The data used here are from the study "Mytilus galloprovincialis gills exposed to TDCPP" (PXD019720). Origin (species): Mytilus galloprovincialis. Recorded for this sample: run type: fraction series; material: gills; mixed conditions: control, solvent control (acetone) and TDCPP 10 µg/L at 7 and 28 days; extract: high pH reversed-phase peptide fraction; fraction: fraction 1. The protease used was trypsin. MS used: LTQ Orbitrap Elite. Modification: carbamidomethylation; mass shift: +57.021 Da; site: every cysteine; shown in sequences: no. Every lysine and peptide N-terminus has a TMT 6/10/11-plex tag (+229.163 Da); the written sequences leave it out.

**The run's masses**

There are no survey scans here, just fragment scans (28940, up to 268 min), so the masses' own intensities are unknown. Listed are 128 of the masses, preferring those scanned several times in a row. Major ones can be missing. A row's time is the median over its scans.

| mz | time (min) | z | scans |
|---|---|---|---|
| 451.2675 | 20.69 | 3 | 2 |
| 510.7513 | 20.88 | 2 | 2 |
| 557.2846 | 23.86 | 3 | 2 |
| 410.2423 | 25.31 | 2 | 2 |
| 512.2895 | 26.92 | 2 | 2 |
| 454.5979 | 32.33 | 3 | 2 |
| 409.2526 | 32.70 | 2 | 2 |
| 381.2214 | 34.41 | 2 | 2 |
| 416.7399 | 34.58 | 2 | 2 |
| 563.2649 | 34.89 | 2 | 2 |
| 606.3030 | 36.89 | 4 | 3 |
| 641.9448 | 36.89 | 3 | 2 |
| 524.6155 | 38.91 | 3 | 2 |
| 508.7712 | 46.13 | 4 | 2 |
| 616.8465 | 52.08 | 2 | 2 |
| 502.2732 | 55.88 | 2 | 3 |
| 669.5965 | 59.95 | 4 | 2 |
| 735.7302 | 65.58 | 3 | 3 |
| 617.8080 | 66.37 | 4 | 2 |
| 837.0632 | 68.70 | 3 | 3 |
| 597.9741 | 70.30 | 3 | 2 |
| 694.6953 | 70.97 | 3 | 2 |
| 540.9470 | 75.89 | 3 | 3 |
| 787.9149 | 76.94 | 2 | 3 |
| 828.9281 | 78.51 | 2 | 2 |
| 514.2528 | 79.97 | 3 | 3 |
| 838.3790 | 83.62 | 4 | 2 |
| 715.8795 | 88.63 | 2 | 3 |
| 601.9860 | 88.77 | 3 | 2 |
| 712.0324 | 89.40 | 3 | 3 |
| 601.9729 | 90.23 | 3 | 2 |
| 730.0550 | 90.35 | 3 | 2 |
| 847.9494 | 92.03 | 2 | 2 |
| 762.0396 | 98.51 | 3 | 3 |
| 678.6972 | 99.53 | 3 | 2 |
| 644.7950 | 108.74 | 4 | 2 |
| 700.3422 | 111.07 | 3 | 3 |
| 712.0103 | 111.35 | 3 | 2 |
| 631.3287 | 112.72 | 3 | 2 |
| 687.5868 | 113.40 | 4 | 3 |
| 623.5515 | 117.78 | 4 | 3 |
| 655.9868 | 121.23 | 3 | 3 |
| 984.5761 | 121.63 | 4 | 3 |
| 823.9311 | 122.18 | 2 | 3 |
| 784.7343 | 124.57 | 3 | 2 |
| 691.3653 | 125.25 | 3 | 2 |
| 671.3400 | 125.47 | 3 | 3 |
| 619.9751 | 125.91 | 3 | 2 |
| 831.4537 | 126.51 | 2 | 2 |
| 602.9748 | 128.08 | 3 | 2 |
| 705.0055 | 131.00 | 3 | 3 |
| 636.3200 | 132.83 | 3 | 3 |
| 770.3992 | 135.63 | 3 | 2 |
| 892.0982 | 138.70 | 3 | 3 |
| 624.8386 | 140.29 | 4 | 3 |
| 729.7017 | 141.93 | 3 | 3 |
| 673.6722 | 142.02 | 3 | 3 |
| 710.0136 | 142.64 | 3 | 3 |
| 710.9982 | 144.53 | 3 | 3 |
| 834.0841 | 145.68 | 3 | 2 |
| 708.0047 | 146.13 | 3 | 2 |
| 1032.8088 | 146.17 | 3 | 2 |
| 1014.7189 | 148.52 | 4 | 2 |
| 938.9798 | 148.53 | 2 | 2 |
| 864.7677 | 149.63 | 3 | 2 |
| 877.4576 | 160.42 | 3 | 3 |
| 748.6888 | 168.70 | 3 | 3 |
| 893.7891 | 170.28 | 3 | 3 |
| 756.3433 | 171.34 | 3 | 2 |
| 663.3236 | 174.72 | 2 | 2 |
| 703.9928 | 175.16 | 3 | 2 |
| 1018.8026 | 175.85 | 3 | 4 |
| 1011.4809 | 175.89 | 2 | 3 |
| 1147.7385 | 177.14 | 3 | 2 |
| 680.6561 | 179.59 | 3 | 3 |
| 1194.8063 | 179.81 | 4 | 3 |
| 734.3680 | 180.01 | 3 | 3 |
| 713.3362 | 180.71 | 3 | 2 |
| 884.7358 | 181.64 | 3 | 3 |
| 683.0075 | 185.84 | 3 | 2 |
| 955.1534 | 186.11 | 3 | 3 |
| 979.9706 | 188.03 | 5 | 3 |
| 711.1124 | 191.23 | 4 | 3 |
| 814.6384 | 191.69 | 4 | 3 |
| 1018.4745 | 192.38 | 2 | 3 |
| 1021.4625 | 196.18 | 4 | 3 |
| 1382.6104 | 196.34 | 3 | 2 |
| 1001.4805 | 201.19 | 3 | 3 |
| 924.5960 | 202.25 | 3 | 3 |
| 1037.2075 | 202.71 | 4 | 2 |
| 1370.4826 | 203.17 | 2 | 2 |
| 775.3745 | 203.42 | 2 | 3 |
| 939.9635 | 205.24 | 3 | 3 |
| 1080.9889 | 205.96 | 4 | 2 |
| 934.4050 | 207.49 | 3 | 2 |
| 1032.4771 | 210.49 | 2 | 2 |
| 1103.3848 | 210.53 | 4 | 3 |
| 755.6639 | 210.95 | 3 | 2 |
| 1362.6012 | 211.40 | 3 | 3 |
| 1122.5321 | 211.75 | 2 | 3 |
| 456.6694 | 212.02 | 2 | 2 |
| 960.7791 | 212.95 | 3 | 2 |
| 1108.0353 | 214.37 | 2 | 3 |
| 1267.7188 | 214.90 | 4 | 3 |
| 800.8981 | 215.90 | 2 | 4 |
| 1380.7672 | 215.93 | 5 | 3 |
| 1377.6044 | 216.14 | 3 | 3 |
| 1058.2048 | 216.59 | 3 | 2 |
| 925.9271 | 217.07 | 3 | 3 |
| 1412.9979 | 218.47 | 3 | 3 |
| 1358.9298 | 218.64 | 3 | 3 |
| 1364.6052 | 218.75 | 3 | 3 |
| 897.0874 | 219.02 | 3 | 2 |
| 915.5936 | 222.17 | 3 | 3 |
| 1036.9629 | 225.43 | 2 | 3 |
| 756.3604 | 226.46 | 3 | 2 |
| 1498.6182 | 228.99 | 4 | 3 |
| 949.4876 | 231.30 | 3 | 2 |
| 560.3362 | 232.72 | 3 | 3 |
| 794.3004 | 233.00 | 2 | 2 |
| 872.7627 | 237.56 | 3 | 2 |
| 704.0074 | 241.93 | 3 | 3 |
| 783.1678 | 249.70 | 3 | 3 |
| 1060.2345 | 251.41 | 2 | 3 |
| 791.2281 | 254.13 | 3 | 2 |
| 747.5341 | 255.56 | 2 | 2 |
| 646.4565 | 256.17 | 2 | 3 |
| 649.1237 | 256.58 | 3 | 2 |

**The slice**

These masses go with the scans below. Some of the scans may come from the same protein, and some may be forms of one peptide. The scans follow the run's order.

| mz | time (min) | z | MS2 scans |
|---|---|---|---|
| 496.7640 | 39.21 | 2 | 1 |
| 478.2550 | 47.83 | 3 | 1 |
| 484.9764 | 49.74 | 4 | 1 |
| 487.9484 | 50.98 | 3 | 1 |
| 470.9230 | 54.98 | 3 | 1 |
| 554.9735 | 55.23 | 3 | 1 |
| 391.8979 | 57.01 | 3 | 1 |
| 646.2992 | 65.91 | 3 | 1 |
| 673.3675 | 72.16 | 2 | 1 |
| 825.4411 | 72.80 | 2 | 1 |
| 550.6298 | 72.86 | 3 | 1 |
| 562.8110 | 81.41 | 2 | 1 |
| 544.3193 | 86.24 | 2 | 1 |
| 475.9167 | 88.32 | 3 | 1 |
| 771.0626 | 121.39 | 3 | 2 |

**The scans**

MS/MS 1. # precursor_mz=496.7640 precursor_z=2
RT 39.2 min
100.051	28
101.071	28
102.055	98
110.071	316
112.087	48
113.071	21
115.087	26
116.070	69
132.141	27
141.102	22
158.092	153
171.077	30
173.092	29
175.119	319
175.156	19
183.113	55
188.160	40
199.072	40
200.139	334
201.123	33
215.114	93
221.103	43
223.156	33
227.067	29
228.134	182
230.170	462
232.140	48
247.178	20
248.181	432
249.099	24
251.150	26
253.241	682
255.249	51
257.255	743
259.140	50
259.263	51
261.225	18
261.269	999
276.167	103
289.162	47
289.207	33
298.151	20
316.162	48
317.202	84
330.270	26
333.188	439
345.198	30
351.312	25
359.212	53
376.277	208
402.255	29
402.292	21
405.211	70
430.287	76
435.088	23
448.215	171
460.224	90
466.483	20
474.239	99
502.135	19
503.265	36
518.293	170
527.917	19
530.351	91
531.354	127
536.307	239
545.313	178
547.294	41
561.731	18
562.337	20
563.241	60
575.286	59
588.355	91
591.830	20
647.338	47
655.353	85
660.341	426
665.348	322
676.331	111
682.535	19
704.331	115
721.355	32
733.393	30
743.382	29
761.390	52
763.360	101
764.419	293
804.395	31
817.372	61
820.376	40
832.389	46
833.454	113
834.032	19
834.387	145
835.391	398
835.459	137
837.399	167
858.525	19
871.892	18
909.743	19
Proposed peptide: SIDDTGR (very high, 99%)
Protein: AP-2 complex subunit mu-1 (MGAL_10B056133, A0A8B6FEC1)
Labelled peaks:
112.09 imm(R-NH3)
158.09 y1-NH3
175.12 y1
215.11 y2-NH3
230.17 cleaved tag
232.14 y2
289.21 a1
316.16 y3-NH3
317.20 b1
333.19 y3
402.29 a2
430.29 b2
448.22 y4
545.31 b3
563.24 y5
660.34 b4
676.33 y6
733.39 a5
743.38 b5-H2O
761.39 b5

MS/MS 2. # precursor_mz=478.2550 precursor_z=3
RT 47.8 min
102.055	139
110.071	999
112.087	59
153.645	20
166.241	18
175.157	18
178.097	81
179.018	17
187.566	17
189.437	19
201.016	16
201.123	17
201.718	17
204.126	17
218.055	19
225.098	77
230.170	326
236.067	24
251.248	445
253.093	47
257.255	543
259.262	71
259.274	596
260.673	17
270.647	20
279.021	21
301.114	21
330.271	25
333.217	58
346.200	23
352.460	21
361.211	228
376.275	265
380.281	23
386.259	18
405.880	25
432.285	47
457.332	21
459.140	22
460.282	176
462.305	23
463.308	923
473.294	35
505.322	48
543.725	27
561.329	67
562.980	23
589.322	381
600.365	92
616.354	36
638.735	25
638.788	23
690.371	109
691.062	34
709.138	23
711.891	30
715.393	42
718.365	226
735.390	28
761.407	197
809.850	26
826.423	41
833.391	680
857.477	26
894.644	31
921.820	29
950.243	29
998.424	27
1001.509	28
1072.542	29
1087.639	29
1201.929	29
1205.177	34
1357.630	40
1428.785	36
Proposed peptide: MVEEDHSK (very high, 99%)
Protein: Reticulocalbin-3 (MGAL_10B027368, A0A8B6F3F2)
Labelled peaks:
102.06 imm(E)
110.07 imm(H)
225.10 int. HS
230.17 cleaved tag
253.09 int. DH
333.22 a1
361.21 b1
376.28 y1
432.29 a2
460.28 b2
463.31 y2
561.33 a3
589.32 b3
600.37 y3
690.37 a4
715.39 y4
718.37 b4
826.42 y5-H2O
833.39 b5
1072.54 y7

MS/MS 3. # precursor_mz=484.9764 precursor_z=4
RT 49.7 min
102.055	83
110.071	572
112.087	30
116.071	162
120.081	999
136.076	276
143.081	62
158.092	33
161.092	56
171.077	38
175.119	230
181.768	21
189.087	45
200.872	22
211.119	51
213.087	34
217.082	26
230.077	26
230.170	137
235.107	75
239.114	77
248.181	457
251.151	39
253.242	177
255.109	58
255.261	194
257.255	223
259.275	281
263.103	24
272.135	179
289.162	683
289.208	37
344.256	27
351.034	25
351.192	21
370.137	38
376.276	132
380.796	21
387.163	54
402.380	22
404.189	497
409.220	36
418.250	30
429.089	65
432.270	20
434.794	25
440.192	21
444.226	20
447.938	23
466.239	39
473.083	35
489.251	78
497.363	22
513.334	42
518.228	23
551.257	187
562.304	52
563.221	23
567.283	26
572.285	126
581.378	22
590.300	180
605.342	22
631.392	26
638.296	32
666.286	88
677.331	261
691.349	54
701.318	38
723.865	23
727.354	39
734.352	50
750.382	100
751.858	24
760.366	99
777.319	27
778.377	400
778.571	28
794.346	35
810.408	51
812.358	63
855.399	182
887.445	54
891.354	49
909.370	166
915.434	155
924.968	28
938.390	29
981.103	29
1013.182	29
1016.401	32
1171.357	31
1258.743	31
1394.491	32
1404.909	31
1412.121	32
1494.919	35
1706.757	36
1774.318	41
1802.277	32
Proposed peptide: STSGDTHLGGEDFDNR (very high, 99%)
Protein: Heat shock 70kDa protein 1/8 (MGAL_10B072421, A0A8B6E734)
Labelled peaks:
102.06 imm(E)
110.07 imm(H)
112.09 imm(R-NH3)
120.08 imm(F)
158.09 y1-NH3
161.09 int. TS-CO
171.08 int. TS-H2O
175.12 y1
189.09 int. TS
211.12 int. TH-CO
217.08 int. DT
230.08 int. DN
230.17 cleaved tag
235.11 int. DF-CO
239.11 int. TH
251.15 int. HL
263.10 int. DF
272.14 y2-NH3
289.16 y2
289.21 a1
387.16 y3-NH3
404.19 y3
409.22 int. THLG
418.25 b2
551.26 y4
562.30 b4
666.29 y5
677.33 b5
750.38 a6
760.37 b6-H2O
777.32 y6-H2O
778.38 b6
887.45 a7
891.35 y8-H2O
909.37 y8
915.43 b7

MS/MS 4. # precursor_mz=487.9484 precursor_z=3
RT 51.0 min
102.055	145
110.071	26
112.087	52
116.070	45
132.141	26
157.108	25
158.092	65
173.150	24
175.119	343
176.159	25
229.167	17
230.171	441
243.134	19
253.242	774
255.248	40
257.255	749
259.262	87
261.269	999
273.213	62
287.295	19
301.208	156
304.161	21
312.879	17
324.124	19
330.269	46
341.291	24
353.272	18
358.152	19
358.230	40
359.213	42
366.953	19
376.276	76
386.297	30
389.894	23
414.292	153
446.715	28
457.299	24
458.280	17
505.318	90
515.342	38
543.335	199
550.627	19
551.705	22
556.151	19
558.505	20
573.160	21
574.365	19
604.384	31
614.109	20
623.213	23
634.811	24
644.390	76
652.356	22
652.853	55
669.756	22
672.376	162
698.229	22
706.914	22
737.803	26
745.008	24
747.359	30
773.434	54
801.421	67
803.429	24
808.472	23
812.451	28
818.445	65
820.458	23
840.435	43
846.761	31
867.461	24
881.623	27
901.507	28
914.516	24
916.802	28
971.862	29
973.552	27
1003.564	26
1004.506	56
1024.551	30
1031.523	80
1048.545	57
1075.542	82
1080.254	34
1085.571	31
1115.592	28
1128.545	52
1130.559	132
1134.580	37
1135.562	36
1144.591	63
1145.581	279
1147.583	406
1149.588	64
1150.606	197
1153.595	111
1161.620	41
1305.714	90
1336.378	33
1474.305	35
Proposed peptide: ALEEEKER (high, 95%)
Protein: Cancer susceptibility candidate protein 1 (MGAL_10B002333, A0A8B6E1P8)
Labelled peaks:
102.06 imm(E)
112.09 imm(R-NH3)
157.11 y1-H2O
158.09 y1-NH3
175.12 y1
230.17 cleaved tag
273.21 a1
301.21 b1
304.16 y2
386.30 a2
414.29 b2
515.34 a3
543.34 b3
644.39 y3-NH3
672.38 b4
773.43 y4-NH3
801.42 b5
1031.52 y6-NH3
1048.55 y6

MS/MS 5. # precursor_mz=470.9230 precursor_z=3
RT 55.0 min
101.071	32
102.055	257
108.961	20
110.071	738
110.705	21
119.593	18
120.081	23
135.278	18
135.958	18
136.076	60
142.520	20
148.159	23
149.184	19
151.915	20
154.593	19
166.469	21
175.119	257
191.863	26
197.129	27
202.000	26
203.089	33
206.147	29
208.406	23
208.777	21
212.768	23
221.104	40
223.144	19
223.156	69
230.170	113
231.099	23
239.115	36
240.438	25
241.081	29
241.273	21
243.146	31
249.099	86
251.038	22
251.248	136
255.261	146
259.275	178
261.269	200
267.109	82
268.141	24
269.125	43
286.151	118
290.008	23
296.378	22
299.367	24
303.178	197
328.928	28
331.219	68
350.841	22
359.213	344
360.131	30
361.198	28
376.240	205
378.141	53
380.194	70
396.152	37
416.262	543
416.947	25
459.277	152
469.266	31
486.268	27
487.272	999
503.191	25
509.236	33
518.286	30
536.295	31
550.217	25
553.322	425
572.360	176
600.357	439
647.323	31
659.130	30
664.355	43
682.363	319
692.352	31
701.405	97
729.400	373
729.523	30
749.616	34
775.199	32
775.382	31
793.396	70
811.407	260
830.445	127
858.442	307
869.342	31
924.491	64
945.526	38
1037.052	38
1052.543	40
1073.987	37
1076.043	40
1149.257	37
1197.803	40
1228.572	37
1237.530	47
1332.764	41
Proposed peptide: EQLEEHIQR (very high, 99%)
Protein: Dynein regulatory complex subunit 4 (MGAL_10B047056, A0A8B6FMQ5)
Labelled peaks:
101.07 imm(Q)
102.06 imm(E)
110.07 imm(H)
175.12 y1
230.17 cleaved tag
239.12 int. EH-CO
249.10 int. EH-H2O
267.11 int. EH
286.15 y2-NH3
303.18 y2
331.22 a1
359.21 b1
378.14 int. EEH-H2O
380.19 int. EHI
396.15 int. EEH
416.26 y3
459.28 a2
469.27 b2-H2O
487.27 b2
509.24 int. LEEH
536.30 y4-NH3
553.32 y4
572.36 a3
600.36 b3
664.36 y5-H2O
682.36 y5
701.41 a4
729.40 b4
793.40 y6-H2O
811.41 y6
830.45 a5
858.44 b5
924.49 y7
1052.54 y8

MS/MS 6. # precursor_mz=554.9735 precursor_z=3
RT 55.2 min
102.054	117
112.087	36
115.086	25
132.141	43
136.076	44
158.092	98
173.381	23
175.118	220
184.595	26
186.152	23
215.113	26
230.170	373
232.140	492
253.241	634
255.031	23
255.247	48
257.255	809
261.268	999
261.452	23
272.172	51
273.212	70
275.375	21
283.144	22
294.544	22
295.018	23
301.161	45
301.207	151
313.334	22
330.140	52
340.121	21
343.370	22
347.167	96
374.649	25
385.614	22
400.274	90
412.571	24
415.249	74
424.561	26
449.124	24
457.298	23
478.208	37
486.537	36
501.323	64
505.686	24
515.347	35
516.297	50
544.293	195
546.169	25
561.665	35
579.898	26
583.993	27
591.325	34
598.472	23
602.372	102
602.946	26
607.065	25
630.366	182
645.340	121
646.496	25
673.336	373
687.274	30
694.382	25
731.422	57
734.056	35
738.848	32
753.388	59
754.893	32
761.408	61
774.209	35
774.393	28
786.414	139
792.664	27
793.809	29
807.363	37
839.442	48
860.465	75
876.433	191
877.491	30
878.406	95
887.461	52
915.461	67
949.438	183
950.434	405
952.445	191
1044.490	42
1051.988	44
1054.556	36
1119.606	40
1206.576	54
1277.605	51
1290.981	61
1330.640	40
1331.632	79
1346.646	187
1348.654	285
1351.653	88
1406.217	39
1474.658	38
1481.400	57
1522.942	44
Proposed peptide: ANEELEESKR (very high, 99%)
Protein: Amphiphysin (MGAL_10B030409, A0A8B6E4C0)
Labelled peaks:
102.05 imm(E)
112.09 imm(R-NH3)
158.09 y1-NH3
175.12 y1
230.17 cleaved tag
273.21 a1
301.21 b1
415.25 b2
515.35 y2-NH3
516.30 a3
544.29 b3
602.37 y3-NH3
645.34 a4
673.34 b4
731.42 y4-NH3
786.41 b5
860.47 y5-NH3
877.49 y5
887.46 a6
915.46 b6
1044.49 b7
1119.61 y7

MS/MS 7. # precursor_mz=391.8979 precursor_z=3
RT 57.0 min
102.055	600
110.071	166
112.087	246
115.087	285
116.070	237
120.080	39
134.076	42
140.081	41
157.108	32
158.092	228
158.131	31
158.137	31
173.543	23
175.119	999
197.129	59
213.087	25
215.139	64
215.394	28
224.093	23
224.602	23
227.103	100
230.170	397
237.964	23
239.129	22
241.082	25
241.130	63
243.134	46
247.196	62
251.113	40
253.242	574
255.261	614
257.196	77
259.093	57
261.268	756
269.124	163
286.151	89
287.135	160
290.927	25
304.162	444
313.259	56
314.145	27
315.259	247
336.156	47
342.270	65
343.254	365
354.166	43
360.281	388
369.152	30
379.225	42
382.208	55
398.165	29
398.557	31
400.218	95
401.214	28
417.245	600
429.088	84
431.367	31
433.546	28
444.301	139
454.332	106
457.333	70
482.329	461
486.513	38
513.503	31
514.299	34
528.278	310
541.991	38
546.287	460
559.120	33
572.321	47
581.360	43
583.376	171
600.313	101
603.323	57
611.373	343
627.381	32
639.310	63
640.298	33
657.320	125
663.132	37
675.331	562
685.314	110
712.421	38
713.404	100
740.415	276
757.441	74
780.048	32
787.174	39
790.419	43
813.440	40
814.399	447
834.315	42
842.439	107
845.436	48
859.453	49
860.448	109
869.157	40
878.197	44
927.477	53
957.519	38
Proposed peptide: LREELER (very high, 98%)
Protein: Dynein regulatory complex subunit 4 (MGAL_10B047056, A0A8B6FMQ5)
Labelled peaks:
102.06 imm(E)
112.09 imm(R-NH3)
157.11 y1-H2O
158.09 y1-NH3
175.12 y1
215.14 int. EL-CO
230.17 cleaved tag
241.08 int. EE-H2O
243.13 int. EL
259.09 int. EE
286.15 y2-H2O
287.14 y2-NH3
304.16 y2
315.26 a1
343.25 b1
379.23 b4^2
400.22 y3-NH3
417.25 y3
482.33 b2-NH3
528.28 y4-H2O
546.29 y4
611.37 b3-NH3
657.32 y5-H2O
675.33 y5
740.42 b4-NH3
757.44 b4
814.40 y6-NH3

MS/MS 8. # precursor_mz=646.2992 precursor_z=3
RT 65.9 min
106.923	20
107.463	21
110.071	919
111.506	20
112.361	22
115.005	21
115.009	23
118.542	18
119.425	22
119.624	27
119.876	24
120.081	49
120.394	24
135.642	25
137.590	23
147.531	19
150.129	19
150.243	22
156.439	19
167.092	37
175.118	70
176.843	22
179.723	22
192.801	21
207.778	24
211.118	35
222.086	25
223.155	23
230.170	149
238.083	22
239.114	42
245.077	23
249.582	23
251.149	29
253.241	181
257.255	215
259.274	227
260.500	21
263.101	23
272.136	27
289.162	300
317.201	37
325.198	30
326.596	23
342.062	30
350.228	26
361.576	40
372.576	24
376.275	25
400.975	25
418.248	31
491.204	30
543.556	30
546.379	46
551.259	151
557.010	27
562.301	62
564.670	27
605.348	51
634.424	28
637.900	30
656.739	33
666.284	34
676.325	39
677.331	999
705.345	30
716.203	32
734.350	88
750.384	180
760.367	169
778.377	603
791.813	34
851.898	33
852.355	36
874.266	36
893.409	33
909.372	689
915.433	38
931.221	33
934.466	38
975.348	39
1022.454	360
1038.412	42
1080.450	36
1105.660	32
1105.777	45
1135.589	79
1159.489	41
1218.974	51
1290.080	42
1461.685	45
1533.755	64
The same neutral mass as scan 3, in a different charge state, but 16 min later. The peaks in common include scan 3's b5, b6, b7, y1, y2, y4, y5 and y8.
Proposed peptide: STSGDTHLGGEDFDNR (very high, 99%)
Protein: Heat shock 70kDa protein 1/8 (MGAL_10B072421, A0A8B6E734)
Labelled peaks:
110.07 imm(H)
120.08 imm(F)
175.12 y1
211.12 int. TH-CO
223.16 int. HL-CO
230.17 cleaved tag
239.11 int. TH
245.08 int. ED
251.15 int. HL
263.10 int. DF
272.14 y2-NH3
289.16 y2
317.20 b1
418.25 b2
551.26 y4
562.30 b4
666.28 y5
677.33 b5
750.38 a6
760.37 b6-H2O
778.38 b6
852.36 y7
909.37 y8
915.43 b7
1022.45 y9

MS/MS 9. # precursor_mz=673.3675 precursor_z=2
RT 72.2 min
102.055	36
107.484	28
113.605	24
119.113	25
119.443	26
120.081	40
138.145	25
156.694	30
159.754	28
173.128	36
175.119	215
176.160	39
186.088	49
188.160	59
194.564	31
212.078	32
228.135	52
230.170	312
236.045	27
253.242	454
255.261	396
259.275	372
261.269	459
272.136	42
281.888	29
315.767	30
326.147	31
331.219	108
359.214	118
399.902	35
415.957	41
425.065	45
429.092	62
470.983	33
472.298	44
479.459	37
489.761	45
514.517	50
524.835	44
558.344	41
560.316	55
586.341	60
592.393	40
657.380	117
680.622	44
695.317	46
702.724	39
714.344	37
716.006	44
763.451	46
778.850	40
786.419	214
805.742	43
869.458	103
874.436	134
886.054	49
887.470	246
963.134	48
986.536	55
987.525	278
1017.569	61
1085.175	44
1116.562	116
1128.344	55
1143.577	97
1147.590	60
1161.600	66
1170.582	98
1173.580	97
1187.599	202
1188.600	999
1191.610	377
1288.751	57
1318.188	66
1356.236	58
Proposed peptide: ELNAETVANR (very high, 99%)
Protein: Cilia- and flagella-associated protein 58 central coiled coil domain-containing protein (MGAL_10B020598, A0A8B6DMR2)
Labelled peaks:
102.06 imm(E)
175.12 y1
230.17 cleaved tag
272.14 y2-NH3
331.22 a1
359.21 b1
472.30 b2
558.34 a3
560.32 y5
586.34 b3
657.38 b4
786.42 b5
869.46 b6-H2O
874.44 y8
887.47 b6
986.54 b7
987.53 y9

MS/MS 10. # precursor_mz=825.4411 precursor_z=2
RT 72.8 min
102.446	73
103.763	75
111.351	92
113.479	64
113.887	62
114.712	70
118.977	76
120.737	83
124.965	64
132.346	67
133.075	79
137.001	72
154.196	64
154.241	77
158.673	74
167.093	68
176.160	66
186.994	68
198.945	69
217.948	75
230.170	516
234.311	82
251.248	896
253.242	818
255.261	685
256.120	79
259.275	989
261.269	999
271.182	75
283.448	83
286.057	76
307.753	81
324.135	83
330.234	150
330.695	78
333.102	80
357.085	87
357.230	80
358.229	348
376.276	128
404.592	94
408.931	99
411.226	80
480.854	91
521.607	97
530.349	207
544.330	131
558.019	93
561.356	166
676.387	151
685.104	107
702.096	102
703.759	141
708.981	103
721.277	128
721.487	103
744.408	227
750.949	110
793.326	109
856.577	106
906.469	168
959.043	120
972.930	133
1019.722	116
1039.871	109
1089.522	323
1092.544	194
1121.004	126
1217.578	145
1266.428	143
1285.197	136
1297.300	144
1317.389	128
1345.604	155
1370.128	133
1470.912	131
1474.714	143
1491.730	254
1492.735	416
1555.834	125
Proposed peptide: QSIADETDQGK (very high, 99%)
Protein: Adenylate kinase (MGAL_10B092028, A0A8B6H7L7)
Labelled peaks:
230.17 cleaved tag
330.23 a1
358.23 b1
376.28 y1
530.35 a3
544.33 y3-NH3
561.36 y3
676.39 y4
744.41 b5
906.47 y6
1089.52 b8
1092.54 y8
1217.58 b9

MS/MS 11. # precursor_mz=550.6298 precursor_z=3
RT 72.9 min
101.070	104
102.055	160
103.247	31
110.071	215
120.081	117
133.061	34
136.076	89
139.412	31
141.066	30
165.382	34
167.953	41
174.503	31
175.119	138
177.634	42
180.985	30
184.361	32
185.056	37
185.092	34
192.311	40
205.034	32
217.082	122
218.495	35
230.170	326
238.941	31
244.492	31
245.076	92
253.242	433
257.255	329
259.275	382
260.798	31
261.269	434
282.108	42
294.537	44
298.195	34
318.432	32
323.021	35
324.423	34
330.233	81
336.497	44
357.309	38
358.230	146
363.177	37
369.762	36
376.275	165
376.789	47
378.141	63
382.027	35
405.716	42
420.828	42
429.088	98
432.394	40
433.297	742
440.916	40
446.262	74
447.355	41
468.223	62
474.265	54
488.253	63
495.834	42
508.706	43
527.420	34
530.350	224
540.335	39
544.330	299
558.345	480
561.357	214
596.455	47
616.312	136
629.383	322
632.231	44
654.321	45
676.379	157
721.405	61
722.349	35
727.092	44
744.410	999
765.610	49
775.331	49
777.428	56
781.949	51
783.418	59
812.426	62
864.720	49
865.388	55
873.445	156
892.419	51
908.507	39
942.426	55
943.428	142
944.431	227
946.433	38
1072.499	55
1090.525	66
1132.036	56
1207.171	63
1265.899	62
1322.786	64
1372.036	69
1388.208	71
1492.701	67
The same neutral mass as scan 10, at another charge and at about the same time. Shared peaks include scan 10's b1, b5, y1, y3 and y4.
Proposed peptide: QSIADETDQGK (very high, 99%)
Protein: Adenylate kinase (MGAL_10B092028, A0A8B6H7L7)
Labelled peaks:
101.07 imm(Q)
102.06 imm(E)
230.17 cleaved tag
330.23 a1
358.23 b1
376.28 y1
433.30 y2
530.35 a3
540.34 b3-H2O
544.33 y3-NH3
558.35 b3
561.36 y3
629.38 b4
676.38 y4
744.41 b5
777.43 y5
873.45 b6
1072.50 b8-NH3

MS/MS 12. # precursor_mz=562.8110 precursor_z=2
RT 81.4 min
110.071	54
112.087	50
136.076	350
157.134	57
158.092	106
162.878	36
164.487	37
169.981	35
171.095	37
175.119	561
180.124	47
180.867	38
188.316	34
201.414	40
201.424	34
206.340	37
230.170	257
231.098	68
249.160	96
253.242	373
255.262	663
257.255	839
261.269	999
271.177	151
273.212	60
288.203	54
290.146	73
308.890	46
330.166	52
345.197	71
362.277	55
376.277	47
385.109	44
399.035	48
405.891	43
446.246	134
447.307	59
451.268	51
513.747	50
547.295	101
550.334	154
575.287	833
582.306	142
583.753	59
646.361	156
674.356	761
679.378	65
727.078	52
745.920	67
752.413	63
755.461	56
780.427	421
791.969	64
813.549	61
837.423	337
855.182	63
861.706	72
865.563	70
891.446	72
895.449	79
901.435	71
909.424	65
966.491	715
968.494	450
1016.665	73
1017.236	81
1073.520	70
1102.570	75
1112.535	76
Proposed peptide: DTEVYLR (very high, 99%)
Protein: Putative C1q domain containing protein MgC1q64 (MgC1q64, F0V4A1)
Labelled peaks:
112.09 imm(R-NH3)
136.08 imm(Y)
158.09 y1-NH3
175.12 y1
230.17 cleaved tag
271.18 y2-NH3
288.20 y2
330.17 int. TEV
345.20 b1
446.25 b2
451.27 y3
547.30 a3
550.33 y4
575.29 b3
646.36 a4
674.36 b4
679.38 y5
780.43 y6
837.42 b5

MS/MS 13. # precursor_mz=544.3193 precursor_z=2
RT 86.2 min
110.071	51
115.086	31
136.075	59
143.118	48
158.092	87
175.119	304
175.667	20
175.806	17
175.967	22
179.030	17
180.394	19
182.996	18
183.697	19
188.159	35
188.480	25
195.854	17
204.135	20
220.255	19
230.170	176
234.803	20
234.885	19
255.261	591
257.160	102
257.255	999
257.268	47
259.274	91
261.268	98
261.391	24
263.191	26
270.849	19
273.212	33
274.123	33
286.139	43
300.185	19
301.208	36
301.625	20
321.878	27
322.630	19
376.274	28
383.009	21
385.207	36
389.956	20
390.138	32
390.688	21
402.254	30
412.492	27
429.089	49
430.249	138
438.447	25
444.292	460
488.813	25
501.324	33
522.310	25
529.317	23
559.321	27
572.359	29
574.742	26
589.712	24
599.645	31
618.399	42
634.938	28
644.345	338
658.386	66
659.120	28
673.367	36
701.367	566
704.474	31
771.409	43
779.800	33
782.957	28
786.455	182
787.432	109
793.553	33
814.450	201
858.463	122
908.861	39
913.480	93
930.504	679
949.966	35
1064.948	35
Proposed peptide: AEVDGLVR (very high, 99%)
Protein: Putative C1q domain containing protein MgC1q64 (MgC1q64, F0V4A1)
Labelled peaks:
158.09 y1-NH3
175.12 y1
230.17 cleaved tag
257.16 y2-NH3
273.21 a1
286.14 int. DGL
301.21 b1
385.21 int. VDGL
402.25 a2
430.25 b2
444.29 y4
501.32 a3
529.32 b3
559.32 y5
644.35 b4
658.39 y6
673.37 a5
701.37 b5
786.46 a6
787.43 y7
814.45 b6

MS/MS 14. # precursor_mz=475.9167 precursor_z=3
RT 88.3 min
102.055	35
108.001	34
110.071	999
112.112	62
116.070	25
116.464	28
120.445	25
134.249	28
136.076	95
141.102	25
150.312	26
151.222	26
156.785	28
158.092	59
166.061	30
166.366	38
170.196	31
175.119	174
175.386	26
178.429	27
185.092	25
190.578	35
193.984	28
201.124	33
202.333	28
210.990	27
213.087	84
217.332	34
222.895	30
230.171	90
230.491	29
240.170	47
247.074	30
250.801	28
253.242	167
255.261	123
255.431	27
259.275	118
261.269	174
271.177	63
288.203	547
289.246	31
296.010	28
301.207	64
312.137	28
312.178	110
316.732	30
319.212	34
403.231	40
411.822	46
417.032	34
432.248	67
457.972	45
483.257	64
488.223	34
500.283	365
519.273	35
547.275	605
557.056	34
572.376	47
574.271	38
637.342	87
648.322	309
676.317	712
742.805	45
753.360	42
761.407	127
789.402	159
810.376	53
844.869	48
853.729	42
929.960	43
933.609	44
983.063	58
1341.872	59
Proposed peptide: AMDEIHPDLR (very high, 99%)
Protein: Vacuolar protein sorting-associated protein 28 homolog (MGAL_10B022490, A0A8B6CDX0)
Labelled peaks:
102.06 imm(E)
110.07 imm(H)
158.09 y1-NH3
175.12 y1
185.09 int. PD-CO
213.09 int. PD
230.17 cleaved tag
247.07 int. MD
271.18 y2-NH3
288.20 y2
301.21 b1
403.23 y3
432.25 b2
483.26 y4-NH3
500.28 y4
547.28 b3
637.34 y5
648.32 a4
676.32 b4
761.41 a5
789.40 b5

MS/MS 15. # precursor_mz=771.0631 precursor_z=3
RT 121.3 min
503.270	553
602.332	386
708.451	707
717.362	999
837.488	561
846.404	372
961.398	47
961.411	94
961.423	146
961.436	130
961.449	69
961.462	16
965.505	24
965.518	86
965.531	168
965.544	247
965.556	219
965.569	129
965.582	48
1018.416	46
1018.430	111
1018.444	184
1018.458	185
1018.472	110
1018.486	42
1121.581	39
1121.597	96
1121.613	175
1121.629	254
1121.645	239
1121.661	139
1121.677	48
Proposed peptide: DASVDEDGTAGVQEGLIHIR (very high, 99%)
Protein: Translation initiation factor 1 (MGAL_10B017750, A0A8B6D593)
Labelled peaks:
503.27 b3
602.33 b4
708.45 y6
717.36 b5
837.49 y7
846.40 b6
961.44 b7
965.56 y8
1018.46 b8
1121.65 y10

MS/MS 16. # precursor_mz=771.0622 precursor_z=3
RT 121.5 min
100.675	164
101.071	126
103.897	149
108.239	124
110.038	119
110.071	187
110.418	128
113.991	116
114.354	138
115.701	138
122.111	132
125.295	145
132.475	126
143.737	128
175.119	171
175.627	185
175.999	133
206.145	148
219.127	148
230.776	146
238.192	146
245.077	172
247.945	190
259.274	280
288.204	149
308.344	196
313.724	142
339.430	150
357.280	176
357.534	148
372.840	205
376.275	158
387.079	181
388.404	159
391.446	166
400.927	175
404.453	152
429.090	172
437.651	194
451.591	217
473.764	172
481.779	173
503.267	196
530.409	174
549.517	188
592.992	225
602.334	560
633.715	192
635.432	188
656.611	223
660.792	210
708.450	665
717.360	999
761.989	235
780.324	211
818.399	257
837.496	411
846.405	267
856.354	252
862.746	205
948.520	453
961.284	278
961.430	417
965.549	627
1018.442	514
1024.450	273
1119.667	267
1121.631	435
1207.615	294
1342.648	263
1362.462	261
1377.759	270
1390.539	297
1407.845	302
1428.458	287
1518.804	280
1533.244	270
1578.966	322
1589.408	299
The same precursor as scan 15 and at about the same time. Shared peaks include that scan's b5, b6, b7, b8, y6, y7, y8 and y10.
Proposed peptide: DASVDEDGTAGVQEGLIHIR (very high, 99%)
Protein: Translation initiation factor 1 (MGAL_10B017750, A0A8B6D593)
Labelled peaks:
101.07 imm(Q)
110.07 imm(H)
175.12 y1
288.20 y2
503.27 b3
602.33 b4
708.45 y6
717.36 b5
837.50 y7
846.41 b6
948.52 y8-NH3
961.43 b7
965.55 y8
1018.44 b8
1121.63 y10

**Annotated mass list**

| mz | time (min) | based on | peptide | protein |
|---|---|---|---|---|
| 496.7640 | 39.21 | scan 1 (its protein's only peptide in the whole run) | SIDDTGR | AP-2 complex subunit mu-1 (A0A8B6FEC1) (rests on one peptide) |
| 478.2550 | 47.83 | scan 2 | MVEEDHSK | Reticulocalbin-3 (A0A8B6F3F2) |
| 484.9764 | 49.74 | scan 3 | STSGDTHLGGEDFDNR | Heat shock 70kDa protein 1/8 (A0A8B6E734) |
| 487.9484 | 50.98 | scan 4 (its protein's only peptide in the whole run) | ALEEEKER | Cancer susceptibility candidate protein 1 (A0A8B6E1P8) (rests on one peptide) |
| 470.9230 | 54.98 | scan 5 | EQLEEHIQR | Dynein regulatory complex subunit 4 (A0A8B6FMQ5) |
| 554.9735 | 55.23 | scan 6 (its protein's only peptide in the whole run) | ANEELEESKR | Amphiphysin (A0A8B6E4C0) (rests on one peptide) |
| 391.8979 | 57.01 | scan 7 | LREELER | Dynein regulatory complex subunit 4 (A0A8B6FMQ5) |
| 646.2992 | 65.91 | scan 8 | STSGDTHLGGEDFDNR | Heat shock 70kDa protein 1/8 (A0A8B6E734) |
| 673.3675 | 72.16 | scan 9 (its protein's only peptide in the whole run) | ELNAETVANR | Cilia- and flagella-associated protein 58 central coiled coil domain-containing protein (A0A8B6DMR2) (rests on one peptide) |
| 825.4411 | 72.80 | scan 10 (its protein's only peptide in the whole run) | QSIADETDQGK | Adenylate kinase (A0A8B6H7L7) (rests on one peptide) |
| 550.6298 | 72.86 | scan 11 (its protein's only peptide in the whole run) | QSIADETDQGK | Adenylate kinase (A0A8B6H7L7) (rests on one peptide) |
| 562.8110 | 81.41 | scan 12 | DTEVYLR | MgC1q64 |
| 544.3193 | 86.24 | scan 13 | AEVDGLVR | MgC1q64 |
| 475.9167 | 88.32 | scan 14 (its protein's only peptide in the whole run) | AMDEIHPDLR | Vacuolar protein sorting-associated protein 28 homolog (A0A8B6CDX0) (rests on one peptide) |
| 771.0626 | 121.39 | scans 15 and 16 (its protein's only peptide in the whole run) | DASVDEDGTAGVQEGLIHIR | Translation initiation factor 1 (A0A8B6D593) (rests on one peptide) |

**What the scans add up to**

- Scans 5 and 7: 2 peptides of Dynein regulatory complex subunit 4 (MGAL_10B047056, A0A8B6FMQ5). These scans cover residues 320-335 of its 769 residues.
- Scans 12 and 13: 2 peptides of Putative C1q domain containing protein MgC1q64 (MgC1q64, F0V4A1). These scans cover residues 52-59 and 189-195 of its 222 residues.